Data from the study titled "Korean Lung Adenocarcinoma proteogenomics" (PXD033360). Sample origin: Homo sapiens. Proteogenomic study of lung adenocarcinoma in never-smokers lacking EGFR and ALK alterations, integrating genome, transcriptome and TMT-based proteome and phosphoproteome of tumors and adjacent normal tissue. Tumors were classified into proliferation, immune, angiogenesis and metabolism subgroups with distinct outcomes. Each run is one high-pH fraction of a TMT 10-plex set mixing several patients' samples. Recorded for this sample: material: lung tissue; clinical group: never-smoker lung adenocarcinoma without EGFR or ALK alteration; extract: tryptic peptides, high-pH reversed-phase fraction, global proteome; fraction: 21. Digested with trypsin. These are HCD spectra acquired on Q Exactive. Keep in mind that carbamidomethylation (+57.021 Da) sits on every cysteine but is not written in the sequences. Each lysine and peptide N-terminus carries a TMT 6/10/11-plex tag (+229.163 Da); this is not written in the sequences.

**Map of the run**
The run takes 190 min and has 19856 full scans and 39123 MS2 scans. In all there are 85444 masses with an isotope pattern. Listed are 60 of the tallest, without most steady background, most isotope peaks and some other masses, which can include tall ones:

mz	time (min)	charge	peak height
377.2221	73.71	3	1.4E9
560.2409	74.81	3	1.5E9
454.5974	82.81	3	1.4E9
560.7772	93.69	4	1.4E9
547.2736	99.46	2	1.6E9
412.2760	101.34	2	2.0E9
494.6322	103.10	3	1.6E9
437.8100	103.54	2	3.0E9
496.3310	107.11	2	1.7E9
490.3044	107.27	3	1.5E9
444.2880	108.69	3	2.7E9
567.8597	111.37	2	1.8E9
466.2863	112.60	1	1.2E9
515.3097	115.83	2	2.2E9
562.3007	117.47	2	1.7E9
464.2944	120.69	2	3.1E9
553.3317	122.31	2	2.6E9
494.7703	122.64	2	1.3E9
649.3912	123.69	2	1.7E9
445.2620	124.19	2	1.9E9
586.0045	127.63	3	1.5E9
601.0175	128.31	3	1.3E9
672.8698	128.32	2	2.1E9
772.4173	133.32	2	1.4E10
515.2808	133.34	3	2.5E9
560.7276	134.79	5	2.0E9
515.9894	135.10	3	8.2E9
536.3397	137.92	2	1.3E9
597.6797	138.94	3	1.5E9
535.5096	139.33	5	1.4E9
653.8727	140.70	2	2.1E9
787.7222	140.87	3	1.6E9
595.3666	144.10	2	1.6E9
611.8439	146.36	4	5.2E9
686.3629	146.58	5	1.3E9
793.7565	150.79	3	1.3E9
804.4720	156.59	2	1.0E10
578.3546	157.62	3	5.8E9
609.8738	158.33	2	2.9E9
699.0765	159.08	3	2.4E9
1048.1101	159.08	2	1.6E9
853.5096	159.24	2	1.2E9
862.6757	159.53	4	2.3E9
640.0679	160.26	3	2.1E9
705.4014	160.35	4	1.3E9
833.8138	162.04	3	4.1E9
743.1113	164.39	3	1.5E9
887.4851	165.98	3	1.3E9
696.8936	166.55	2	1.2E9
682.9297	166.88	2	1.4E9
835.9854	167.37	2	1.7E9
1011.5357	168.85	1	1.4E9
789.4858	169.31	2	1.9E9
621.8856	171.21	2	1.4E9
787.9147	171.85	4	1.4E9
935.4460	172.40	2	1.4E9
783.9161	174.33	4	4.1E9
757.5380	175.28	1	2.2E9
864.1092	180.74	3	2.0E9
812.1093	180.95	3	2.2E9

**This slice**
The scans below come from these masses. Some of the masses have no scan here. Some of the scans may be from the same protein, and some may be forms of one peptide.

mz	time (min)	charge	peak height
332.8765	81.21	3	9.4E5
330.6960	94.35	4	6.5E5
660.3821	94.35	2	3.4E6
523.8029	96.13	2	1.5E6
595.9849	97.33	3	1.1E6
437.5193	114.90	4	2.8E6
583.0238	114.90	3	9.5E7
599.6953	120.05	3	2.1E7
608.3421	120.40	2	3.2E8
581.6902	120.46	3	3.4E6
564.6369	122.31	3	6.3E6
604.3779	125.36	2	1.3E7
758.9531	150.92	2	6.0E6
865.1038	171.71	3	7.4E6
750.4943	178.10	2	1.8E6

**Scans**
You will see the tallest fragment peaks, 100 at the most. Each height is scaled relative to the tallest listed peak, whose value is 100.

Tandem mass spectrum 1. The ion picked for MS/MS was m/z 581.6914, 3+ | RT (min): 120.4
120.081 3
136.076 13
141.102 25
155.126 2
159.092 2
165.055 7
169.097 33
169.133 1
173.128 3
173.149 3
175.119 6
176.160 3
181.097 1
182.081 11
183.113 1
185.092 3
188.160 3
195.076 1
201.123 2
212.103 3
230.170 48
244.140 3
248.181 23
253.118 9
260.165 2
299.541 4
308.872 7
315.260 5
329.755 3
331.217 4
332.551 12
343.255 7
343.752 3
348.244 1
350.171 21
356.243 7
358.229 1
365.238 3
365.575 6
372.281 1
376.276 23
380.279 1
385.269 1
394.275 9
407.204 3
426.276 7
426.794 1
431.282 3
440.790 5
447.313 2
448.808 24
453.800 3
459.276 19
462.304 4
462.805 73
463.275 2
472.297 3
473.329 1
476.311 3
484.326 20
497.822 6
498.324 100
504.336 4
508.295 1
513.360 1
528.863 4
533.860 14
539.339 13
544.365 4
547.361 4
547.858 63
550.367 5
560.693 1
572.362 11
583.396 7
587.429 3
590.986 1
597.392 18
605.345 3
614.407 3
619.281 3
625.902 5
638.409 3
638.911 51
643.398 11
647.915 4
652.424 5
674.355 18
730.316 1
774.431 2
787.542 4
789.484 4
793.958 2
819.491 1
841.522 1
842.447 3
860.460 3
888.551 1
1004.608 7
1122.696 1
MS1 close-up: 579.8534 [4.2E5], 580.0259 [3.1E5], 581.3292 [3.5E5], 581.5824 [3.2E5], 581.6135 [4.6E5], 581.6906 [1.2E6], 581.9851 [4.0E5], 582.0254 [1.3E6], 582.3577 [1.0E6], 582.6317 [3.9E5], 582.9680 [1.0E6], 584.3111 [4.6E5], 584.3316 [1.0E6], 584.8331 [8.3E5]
Rank 1: KVTHAVVTVPAY - 0.99
From: Endoplasmic reticulum chaperone BiP (HSPA5, P11021)
Peak annotations: 136.076 imm Y; 141.102 int PA-CO; 169.097 int PA; 173.128 int VT-CO; 182.081 y1+; 183.113 int VT-H2O; 201.123 int VT; 230.170 whole tag; 253.118 y2+; 343.752 b2++; 350.171 y3+; 385.269 b3-H2O++; 394.275 b3++; 453.800 b4-H2O++; 462.805 b4++; 498.324 b5++; 547.858 b6++; 587.429 b1+; 597.392 b7++; 638.911 b8-H2O++; 647.915 b8++; 787.542 b3+

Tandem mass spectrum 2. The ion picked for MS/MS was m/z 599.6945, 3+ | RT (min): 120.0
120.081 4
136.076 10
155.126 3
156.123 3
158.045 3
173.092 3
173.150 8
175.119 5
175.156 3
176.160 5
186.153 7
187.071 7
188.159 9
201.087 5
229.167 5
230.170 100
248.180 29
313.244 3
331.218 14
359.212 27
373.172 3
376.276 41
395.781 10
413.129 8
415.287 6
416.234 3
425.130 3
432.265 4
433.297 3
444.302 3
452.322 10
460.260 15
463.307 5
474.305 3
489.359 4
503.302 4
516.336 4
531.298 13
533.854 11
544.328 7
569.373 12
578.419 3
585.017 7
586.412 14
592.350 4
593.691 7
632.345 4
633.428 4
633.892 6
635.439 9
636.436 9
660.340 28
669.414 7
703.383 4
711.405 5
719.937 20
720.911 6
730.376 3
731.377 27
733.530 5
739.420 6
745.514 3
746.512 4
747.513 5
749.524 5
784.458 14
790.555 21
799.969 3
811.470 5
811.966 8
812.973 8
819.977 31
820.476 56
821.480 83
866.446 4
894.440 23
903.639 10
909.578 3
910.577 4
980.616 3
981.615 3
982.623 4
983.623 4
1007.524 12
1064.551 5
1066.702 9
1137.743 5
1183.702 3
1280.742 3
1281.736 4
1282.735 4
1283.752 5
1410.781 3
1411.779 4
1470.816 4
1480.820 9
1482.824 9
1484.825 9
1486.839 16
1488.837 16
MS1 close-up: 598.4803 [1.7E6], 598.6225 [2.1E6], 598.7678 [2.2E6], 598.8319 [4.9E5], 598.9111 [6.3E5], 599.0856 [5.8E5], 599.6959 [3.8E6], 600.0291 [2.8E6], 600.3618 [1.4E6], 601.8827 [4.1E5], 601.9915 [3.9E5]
Rank 1: ETAEAYLGKK - 0.99
From: Endoplasmic reticulum chaperone BiP (HSPA5, P11021)
Peak annotations: 136.076 imm Y; 230.170 whole tag; 331.218 a1+; 359.212 b1+; 373.172 int TAEA; 376.276 y1+; 395.781 y3++; 432.265 a2+; 452.322 y4++; 460.260 b2+; 503.302 a3+; 531.298 b3+; 533.854 y5++; 569.373 y6++; 593.691 precursor-H2O+++; 632.345 a4+; 633.892 y7++; 660.340 b4+; 669.414 y8++; 703.383 a5+; 711.405 b9++; 719.937 y9++; 731.377 b5+; 733.530 y2+; 790.555 y3+; 866.446 a6+; 894.440 b6+; 903.639 y4+; 1007.524 b7+; 1064.551 b8+; 1066.702 y5+; 1137.743 y6+

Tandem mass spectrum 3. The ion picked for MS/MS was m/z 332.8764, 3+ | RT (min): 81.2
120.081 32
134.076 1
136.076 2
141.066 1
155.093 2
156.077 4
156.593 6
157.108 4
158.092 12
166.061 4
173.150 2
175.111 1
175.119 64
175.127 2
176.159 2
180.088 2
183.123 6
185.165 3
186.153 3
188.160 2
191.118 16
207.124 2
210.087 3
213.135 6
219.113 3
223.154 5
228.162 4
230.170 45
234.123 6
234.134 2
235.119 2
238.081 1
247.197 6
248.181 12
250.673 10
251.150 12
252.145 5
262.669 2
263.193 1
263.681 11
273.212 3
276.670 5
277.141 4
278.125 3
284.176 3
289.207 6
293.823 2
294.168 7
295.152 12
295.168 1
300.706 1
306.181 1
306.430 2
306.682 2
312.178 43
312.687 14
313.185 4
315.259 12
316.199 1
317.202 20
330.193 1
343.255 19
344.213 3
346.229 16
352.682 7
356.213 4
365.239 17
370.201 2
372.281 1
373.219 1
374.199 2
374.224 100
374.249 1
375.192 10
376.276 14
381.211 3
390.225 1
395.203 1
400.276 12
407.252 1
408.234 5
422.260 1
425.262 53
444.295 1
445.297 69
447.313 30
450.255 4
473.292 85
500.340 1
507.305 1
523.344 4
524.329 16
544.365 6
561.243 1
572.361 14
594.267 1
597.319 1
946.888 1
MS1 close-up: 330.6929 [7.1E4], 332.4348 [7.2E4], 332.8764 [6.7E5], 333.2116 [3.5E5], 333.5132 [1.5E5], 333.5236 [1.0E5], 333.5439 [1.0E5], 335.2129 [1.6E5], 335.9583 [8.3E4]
Rank 1: SGVVLHR - 0.99
From: Tyrosine-protein kinase Fes/Fps (FES, P07332)
Peak annotations: 156.593 y2++; 157.108 y1-H2O+; 158.092 y1-NH3+; 175.119 y1+; 213.135 y3++; 223.154 int LH-CO; 230.170 whole tag; 251.150 int LH; 262.669 y4++; 289.207 a1+; 294.168 y2-H2O+; 295.152 y2-NH3+; 312.178 y2+; 317.202 b1+; 346.229 a2+; 356.213 b2-H2O+; 374.224 b2+; 407.252 y3-H2O+; 408.234 y3-NH3+; 425.262 y3+; 445.297 a3+; 473.292 b3+; 507.305 y4-NH3+; 524.329 y4+; 544.365 a4+; 572.361 b4+

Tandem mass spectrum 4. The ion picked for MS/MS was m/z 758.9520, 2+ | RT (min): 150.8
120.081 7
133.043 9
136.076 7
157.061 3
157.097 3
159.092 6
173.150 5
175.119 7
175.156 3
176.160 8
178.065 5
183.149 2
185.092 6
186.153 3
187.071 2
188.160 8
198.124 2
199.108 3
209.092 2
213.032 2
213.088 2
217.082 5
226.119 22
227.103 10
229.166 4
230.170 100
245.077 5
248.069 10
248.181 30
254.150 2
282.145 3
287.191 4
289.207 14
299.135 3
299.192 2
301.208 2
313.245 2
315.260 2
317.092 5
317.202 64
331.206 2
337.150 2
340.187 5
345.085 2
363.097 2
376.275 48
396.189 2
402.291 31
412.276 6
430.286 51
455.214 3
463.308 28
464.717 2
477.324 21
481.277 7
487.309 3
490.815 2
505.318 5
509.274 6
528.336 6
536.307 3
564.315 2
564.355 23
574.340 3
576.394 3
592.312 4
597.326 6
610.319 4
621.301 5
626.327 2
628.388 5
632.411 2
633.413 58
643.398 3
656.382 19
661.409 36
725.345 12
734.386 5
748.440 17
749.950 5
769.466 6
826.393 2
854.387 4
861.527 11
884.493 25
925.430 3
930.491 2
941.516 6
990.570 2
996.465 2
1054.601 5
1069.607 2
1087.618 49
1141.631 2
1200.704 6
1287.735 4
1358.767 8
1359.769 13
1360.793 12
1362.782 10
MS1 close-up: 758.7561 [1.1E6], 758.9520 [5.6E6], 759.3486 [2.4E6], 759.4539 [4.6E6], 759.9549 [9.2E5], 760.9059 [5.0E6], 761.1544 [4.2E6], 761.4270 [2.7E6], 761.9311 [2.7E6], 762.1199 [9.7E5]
Rank 1: SLPEIDGLSK - 0.99
From: Calcium-dependent secretion activator 2 (CADPS2, Q86UW7) (or a close relative)
Peak annotations: 199.108 int PE-CO; 209.092 int PE-H2O; 227.103 int PE; 230.170 whole tag; 289.207 a1+; 317.202 b1+; 340.187 int LPE; 376.275 y1+; 402.291 a2+; 412.276 b2-H2O+; 430.286 b2+; 455.214 int PEID; 463.308 y2+; 576.394 y3+; 628.388 a4+; 633.413 y4+; 656.382 b4+; 748.440 y5+; 749.950 precursor-H2O++; 769.466 b5+; 861.527 y6+; 884.493 b6+; 941.516 b7+; 990.570 y7+; 1054.601 b8+; 1069.607 y8-H2O+; 1087.618 y8+; 1141.631 b9+; 1200.704 y9+

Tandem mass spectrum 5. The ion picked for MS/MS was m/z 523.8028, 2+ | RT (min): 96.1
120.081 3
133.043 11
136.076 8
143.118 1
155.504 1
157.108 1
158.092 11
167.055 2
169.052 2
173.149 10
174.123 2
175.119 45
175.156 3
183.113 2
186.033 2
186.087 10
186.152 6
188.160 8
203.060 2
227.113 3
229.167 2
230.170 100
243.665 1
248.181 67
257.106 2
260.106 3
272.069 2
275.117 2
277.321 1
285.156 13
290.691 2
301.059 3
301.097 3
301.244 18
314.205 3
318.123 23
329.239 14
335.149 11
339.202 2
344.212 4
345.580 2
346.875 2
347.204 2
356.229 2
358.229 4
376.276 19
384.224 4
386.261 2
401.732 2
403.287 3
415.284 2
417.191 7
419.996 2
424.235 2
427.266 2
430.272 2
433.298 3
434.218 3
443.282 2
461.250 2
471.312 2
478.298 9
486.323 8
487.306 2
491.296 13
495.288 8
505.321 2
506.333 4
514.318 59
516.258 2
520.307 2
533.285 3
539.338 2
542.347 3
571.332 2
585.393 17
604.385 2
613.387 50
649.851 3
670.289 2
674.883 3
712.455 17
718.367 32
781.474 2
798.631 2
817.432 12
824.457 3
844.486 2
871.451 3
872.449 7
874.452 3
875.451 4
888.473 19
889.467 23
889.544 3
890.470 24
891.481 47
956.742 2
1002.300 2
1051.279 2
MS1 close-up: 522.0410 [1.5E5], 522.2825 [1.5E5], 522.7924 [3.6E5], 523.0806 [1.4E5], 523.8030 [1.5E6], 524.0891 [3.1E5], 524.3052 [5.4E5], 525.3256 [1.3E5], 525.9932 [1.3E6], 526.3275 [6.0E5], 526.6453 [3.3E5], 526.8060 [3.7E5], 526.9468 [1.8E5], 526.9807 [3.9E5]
Rank 1: VGQVVCR - 0.99
From: Macrophage scavenger receptor types I and II (MSR1, P21757)
Peak annotations: 133.043 imm C(cam); 157.108 y1-H2O+; 158.092 y1-NH3+; 175.119 y1+; 230.170 whole tag; 285.156 int GQV; 301.244 a1+; 318.123 y2-NH3+; 329.239 b1+; 335.149 y2+; 384.224 int GQVV; 386.261 b2+; 417.191 y3-NH3+; 434.218 y3+; 486.323 a3+; 514.318 b3+; 516.258 y4-NH3+; 533.285 y4+; 585.393 a4+; 613.387 b4+; 712.455 b5+; 718.367 y6+

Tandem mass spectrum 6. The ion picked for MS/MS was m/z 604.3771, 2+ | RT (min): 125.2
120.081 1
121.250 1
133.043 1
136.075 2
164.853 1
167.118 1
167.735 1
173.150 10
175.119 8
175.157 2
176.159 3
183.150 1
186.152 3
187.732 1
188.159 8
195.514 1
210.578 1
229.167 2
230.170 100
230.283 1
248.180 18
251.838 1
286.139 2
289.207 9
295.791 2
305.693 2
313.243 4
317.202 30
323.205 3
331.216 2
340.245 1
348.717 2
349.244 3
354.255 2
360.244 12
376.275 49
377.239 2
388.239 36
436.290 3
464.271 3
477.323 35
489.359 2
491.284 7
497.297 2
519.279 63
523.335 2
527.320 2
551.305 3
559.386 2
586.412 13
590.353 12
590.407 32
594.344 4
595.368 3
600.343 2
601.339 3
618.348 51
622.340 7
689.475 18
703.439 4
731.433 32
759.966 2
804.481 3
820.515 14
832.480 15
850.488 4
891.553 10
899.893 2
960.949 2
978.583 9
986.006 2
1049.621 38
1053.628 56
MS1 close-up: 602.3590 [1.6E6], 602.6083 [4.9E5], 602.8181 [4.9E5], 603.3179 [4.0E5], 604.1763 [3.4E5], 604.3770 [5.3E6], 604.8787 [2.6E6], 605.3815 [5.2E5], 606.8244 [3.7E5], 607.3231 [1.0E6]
Rank 1: SAMVLTK - 0.99
From: Endoplasmic reticulum chaperone BiP (HSPA5, P11021)
Peak annotations: 230.170 whole tag; 289.207 a1+; 317.202 b1+; 360.244 a2+; 376.275 y1+; 388.239 b2+; 477.323 y2+; 491.284 a3+; 519.279 b3+; 590.353 a4+; 590.407 y3+; 595.368 precursor-H2O++; 618.348 b4+; 689.475 y4+; 703.439 a5+; 731.433 b5+; 804.481 a6+; 820.515 y5+; 832.480 b6+; 891.553 y6+

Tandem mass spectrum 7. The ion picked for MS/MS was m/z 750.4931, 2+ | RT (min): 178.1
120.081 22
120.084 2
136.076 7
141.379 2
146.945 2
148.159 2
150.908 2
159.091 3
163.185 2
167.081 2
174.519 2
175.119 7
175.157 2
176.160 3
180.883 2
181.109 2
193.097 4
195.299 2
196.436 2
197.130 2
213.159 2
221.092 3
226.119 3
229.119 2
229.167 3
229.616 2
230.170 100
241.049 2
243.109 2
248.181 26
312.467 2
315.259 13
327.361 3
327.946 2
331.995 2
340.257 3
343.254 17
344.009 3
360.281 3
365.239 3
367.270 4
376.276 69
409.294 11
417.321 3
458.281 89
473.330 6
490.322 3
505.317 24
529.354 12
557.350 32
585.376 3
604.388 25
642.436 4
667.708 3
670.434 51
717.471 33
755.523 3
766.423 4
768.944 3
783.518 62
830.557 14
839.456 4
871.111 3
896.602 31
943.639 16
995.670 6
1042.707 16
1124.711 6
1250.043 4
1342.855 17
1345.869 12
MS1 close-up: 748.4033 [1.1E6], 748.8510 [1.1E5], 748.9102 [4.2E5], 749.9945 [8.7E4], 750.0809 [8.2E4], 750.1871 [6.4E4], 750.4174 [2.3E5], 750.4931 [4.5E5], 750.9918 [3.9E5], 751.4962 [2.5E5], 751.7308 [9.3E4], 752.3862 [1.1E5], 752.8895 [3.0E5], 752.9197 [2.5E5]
Rank 1: LDVLLLVEK - 0.99
From: Arf-GAP with Rho-GAP domain, ANK repeat and PH domain-containing protein 2 (ARAP2, Q8WZ64)
Peak annotations: 213.159 int VL; 229.119 int VE; 230.170 whole tag; 315.259 a1+; 340.257 int LLL; 343.254 b1+; 376.276 y1+; 458.281 b2+; 505.317 y2+; 529.354 a3+; 557.350 b3+; 604.388 y3+; 642.436 a4+; 670.434 b4+; 717.471 y4+; 755.523 a5+; 783.518 b5+; 830.557 y5+; 896.602 b6+; 943.639 y6+; 995.670 b7+; 1042.707 y7+; 1124.711 b8+

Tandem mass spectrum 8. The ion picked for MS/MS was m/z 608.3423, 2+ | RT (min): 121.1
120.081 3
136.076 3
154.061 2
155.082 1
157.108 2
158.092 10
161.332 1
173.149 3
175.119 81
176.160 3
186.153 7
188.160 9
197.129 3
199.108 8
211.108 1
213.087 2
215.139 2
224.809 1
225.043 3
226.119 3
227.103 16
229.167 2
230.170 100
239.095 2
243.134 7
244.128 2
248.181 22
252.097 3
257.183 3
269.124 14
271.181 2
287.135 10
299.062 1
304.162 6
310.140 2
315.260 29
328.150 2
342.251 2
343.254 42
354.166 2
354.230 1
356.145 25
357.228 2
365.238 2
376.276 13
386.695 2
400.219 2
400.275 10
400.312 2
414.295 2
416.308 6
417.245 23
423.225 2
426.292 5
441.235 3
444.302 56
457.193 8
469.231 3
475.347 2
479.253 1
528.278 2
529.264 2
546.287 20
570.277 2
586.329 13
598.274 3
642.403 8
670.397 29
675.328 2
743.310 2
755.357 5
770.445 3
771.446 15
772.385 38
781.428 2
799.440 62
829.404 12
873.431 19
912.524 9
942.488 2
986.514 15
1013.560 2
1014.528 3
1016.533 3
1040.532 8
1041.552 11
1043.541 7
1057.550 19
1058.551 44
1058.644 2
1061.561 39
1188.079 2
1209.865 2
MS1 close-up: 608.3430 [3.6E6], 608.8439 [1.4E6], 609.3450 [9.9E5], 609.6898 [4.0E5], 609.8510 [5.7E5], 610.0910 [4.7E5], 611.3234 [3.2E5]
Rank 1: LTPEEIER - 0.95
From: Endoplasmic reticulum chaperone BiP (HSPA5, P11021) (or a close relative)
Peak annotations: 157.108 y1-H2O+; 158.092 y1-NH3+; 175.119 y1+; 199.108 int TP; 215.139 int EI-CO; 227.103 int PE; 230.170 whole tag; 243.134 int EI; 287.135 y2-NH3+; 304.162 y2+; 310.140 int TPE-H2O; 315.260 a1+; 328.150 int TPE; 343.254 b1+; 356.145 int PEE; 386.695 y6++; 400.219 y3-NH3+; 416.308 a2+; 417.245 y3+; 426.292 b2-H2O+; 444.302 b2+; 457.193 int TPEE; 469.231 int PEEI; 528.278 y4-H2O+; 529.264 y4-NH3+; 546.287 y4+; 598.274 int PEEIE; 642.403 a4+; 670.397 b4+; 675.328 y5+; 755.357 y6-NH3+; 771.446 a5+; 772.385 y6+; 781.428 b5-H2O+; 799.440 b5+; 873.431 y7+; 912.524 b6+

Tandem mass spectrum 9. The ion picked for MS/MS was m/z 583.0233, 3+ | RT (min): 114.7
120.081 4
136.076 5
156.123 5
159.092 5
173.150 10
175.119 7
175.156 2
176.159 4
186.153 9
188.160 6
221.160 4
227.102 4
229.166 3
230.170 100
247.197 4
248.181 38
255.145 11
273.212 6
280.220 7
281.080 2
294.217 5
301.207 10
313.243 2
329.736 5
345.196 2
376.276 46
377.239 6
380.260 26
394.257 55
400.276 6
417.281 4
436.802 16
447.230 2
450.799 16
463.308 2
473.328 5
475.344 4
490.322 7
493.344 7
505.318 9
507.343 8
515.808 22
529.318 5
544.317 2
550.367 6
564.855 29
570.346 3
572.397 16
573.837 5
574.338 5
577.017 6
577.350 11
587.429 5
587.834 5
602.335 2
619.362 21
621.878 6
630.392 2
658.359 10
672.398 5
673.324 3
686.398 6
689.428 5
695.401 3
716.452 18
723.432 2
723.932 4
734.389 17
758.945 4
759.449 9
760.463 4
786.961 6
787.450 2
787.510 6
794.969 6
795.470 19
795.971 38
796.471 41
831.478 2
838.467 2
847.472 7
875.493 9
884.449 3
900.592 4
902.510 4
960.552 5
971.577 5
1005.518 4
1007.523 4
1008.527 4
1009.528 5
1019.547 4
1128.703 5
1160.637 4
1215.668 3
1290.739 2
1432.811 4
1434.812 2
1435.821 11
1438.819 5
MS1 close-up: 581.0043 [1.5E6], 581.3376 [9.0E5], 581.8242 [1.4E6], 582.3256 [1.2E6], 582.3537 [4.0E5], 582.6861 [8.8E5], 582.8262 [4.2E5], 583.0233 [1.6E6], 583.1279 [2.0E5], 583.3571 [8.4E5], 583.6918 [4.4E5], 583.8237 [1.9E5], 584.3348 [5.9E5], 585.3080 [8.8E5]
Rank 1: KAELLDNEK - 0.90
Peak annotations: 230.170 whole tag; 294.217 b1++; 329.736 b2++; 376.276 y1+; 394.257 b3++; 450.799 b4++; 505.318 y2+; 507.343 b5++; 564.855 b6++; 577.017 precursor-H2O+++; 577.350 precursor-NH3+++; 587.429 b1+; 602.335 y3-NH3+; 619.362 y3+; 621.878 b7++; 686.398 b8++; 734.389 y4+; 787.510 b3+; 847.472 y5+; 900.592 b4+; 960.552 y6+; 1128.703 b6+; 1160.637 y8+

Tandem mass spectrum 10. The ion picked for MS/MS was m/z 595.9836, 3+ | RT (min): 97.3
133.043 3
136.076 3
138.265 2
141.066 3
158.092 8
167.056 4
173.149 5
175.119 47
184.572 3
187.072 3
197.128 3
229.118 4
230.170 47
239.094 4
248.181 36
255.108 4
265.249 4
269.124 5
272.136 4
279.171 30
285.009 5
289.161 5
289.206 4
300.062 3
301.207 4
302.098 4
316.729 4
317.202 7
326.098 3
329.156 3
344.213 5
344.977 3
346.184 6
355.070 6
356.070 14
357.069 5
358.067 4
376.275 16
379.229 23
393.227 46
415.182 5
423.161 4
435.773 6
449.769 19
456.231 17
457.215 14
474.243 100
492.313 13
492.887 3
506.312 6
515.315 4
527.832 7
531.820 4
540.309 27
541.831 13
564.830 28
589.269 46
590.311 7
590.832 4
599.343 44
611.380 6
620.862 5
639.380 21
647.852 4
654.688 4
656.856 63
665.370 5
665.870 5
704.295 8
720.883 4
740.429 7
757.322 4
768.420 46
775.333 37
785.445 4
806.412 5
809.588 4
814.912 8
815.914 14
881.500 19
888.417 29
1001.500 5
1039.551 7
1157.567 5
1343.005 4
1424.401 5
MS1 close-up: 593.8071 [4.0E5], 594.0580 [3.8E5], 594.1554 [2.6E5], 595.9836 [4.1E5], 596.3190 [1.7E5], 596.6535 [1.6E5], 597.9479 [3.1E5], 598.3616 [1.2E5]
Rank 1: NGRVEIIAN[+0.9840]DQGNR - 0.99
From: Endoplasmic reticulum chaperone BiP (HSPA5, P11021)
Peak annotations: 158.092 y1-NH3+; 175.119 y1+; 187.072 int AN[+0.9840]; 229.118 int VE; 230.170 whole tag; 272.136 y2-NH3+; 279.171 b3++; 289.161 y2+; 302.098 int AN[+0.9840]D; 329.156 y3-NH3+; 344.213 b1+; 346.184 y3+; 393.227 b5++; 415.182 int IAN[+0.9840]D; 449.769 b6++; 456.231 y4-H2O+; 457.215 y4-NH3+; 474.243 y4+; 506.312 b7++; 540.309 b3-NH3+; 541.831 b8++; 589.269 y5+; 590.311 precursor-NH3+++; 590.832 b9-NH3++; 599.343 b9++; 639.380 b4-NH3+; 647.852 b10-H2O++; 656.856 b10++; 704.295 y6+; 720.883 b11++; 757.322 y7-H2O+; 768.420 b5-NH3+; 775.333 y7+; 785.445 b5+; 806.412 b13++; 881.500 b6-NH3+; 888.417 y8+; 1001.500 y9+

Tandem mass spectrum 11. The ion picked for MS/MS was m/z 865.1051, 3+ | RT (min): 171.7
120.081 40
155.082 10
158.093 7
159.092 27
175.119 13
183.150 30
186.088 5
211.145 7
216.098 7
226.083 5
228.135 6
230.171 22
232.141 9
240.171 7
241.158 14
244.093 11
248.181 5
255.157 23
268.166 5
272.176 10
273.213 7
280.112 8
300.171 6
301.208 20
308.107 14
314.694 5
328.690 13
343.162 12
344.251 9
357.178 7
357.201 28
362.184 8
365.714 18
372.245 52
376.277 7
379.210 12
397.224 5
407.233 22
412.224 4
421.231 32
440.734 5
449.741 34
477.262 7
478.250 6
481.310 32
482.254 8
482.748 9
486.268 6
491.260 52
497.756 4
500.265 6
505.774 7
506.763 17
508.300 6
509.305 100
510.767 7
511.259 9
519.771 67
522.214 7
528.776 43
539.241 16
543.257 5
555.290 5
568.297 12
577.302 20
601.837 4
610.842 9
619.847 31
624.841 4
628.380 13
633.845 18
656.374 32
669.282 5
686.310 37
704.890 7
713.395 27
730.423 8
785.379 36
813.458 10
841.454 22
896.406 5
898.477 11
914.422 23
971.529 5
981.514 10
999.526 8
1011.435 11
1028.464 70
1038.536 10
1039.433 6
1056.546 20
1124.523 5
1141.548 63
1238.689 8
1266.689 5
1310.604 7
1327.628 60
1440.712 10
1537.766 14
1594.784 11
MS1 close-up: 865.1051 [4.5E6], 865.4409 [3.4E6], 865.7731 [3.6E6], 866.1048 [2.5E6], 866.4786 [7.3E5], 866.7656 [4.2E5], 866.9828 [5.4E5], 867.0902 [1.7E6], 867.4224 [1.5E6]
Rank 1: AAHFGQGTGPIWLNEVFCFGR - 0.99
From: Macrophage scavenger receptor types I and II (MSR1, P21757)
Peak annotations: 120.081 imm F; 155.082 int GP; 158.093 y1-NH3+; 159.092 imm W; 175.119 y1+; 183.150 int PI-CO; 186.088 int GQ; 211.145 int PI; 216.098 int GTG; 226.083 int NE-H2O; 228.135 int LN; 230.171 whole tag; 232.141 y2+; 244.093 int NE; 255.157 b3++; 268.166 int GPI; 272.176 int IW-CO; 273.213 a1+; 280.112 int FC-CO; 300.171 int IW; 301.208 b1+; 308.107 int FC; 328.690 b4++; 343.162 int NEV; 344.251 a2+; 357.178 int LNE; 357.201 b5++; 362.184 y3-NH3+; 372.245 b2+; 379.210 y3+; 397.224 int PIW; 412.224 b6-H2O++; 421.231 b6++; 440.734 b7-H2O++; 449.741 b7++; 481.310 a3+; 491.260 b8-H2O++; 500.265 b8++; 509.305 b3+; 519.771 b9-H2O++; 522.214 y4-NH3+; 528.776 b9++; 539.241 y4+; 543.257 int WLNE; 568.297 b10-H2O++; 577.302 b10++; 624.841 b11-H2O++; 628.380 a4+; 633.845 b11++; 656.374 b4+; 669.282 y5-NH3+; 686.310 y5+; 713.395 b5+; 785.379 y6+; 813.458 a6+; 841.454 b6+; 896.406 y7-H2O+; 898.477 b7+; 914.422 y7+; 971.529 a8+; 981.514 b8-H2O+; 999.526 b8+; 1011.435 y8-NH3+; 1028.464 y8+; 1038.536 b9-H2O+; 1056.546 b9+; 1124.523 y9-NH3+; 1141.548 y9+; 1238.689 a11+; 1266.689 b11+; 1310.604 y10-NH3+; 1327.628 y10+; 1440.712 y11+; 1537.766 y12+; 1594.784 y13+

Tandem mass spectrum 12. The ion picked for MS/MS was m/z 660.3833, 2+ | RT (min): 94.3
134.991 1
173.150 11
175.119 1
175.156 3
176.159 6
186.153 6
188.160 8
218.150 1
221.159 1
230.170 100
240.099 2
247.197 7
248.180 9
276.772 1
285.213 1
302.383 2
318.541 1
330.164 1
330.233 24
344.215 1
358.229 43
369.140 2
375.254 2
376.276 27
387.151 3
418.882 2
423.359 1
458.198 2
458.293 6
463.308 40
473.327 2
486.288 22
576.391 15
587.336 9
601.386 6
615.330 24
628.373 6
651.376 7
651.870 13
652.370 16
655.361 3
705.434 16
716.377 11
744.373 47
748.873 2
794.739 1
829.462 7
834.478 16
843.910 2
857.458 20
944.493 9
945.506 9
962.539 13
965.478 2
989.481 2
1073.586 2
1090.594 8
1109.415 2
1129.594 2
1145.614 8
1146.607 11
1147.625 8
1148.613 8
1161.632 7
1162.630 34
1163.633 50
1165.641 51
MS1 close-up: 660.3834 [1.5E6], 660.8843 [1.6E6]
Rank 1: QQEEISK - 0.99
From: Macrophage scavenger receptor types I and II (MSR1, P21757)
Peak annotations: 230.170 whole tag; 330.164 int EIS; 330.233 a1+; 344.215 y4-H2O++; 358.229 b1+; 369.140 int QEE-H2O; 376.276 y1+; 387.151 int QEE; 458.293 a2+; 463.308 y2+; 486.288 b2+; 576.391 y3+; 587.336 a3+; 615.330 b3+; 651.376 precursor-H2O++; 651.870 precursor-NH3++; 652.370 precursor-NH3++ M+1; 705.434 y4+; 716.377 a4+; 744.373 b4+; 829.462 a5+; 834.478 y5+; 857.458 b5+; 944.493 b6+; 945.506 y6-NH3+; 962.539 y6+

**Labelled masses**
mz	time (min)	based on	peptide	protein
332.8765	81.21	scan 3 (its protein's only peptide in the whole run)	SGVVLHR	FES (rests on one peptide)
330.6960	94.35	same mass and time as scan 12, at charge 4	QQEEISK	MSR1
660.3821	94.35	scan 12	QQEEISK	MSR1
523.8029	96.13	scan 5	VGQVVCR	MSR1
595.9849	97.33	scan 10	NGRVEIIAN[+0.9840]DQGNR	HSPA5
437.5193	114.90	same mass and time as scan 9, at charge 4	KAELLDNEK	-
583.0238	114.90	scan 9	KAELLDNEK	-
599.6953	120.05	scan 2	ETAEAYLGKK	HSPA5
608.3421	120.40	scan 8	LTPEEIER	HSPA5 (or a close relative)
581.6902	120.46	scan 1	KVTHAVVTVPAY	HSPA5
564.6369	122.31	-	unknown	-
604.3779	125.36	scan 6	SAMVLTK	HSPA5
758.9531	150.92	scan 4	SLPEIDGLSK	CADPS2 (or a close relative)
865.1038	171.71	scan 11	AAHFGQGTGPIWLNEVFCFGR	MSR1
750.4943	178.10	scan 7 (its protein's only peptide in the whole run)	LDVLLLVEK	ARAP2 (rests on one peptide)

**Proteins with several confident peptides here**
- Scans 1, 2, 6, 8 and 10: 5 peptides of Endoplasmic reticulum chaperone BiP (HSPA5, P11021). These scans cover residues 47-60, 146-152, 155-175 and 533-540 of its 654 residues. 1 of the peptides could also come from a close relative.
- Scans 5, 11 and 12: 3 peptides of Macrophage scavenger receptor types I and II (MSR1, P21757). These scans cover residues 208-214, 383-389 and 402-422 of its 451 residues.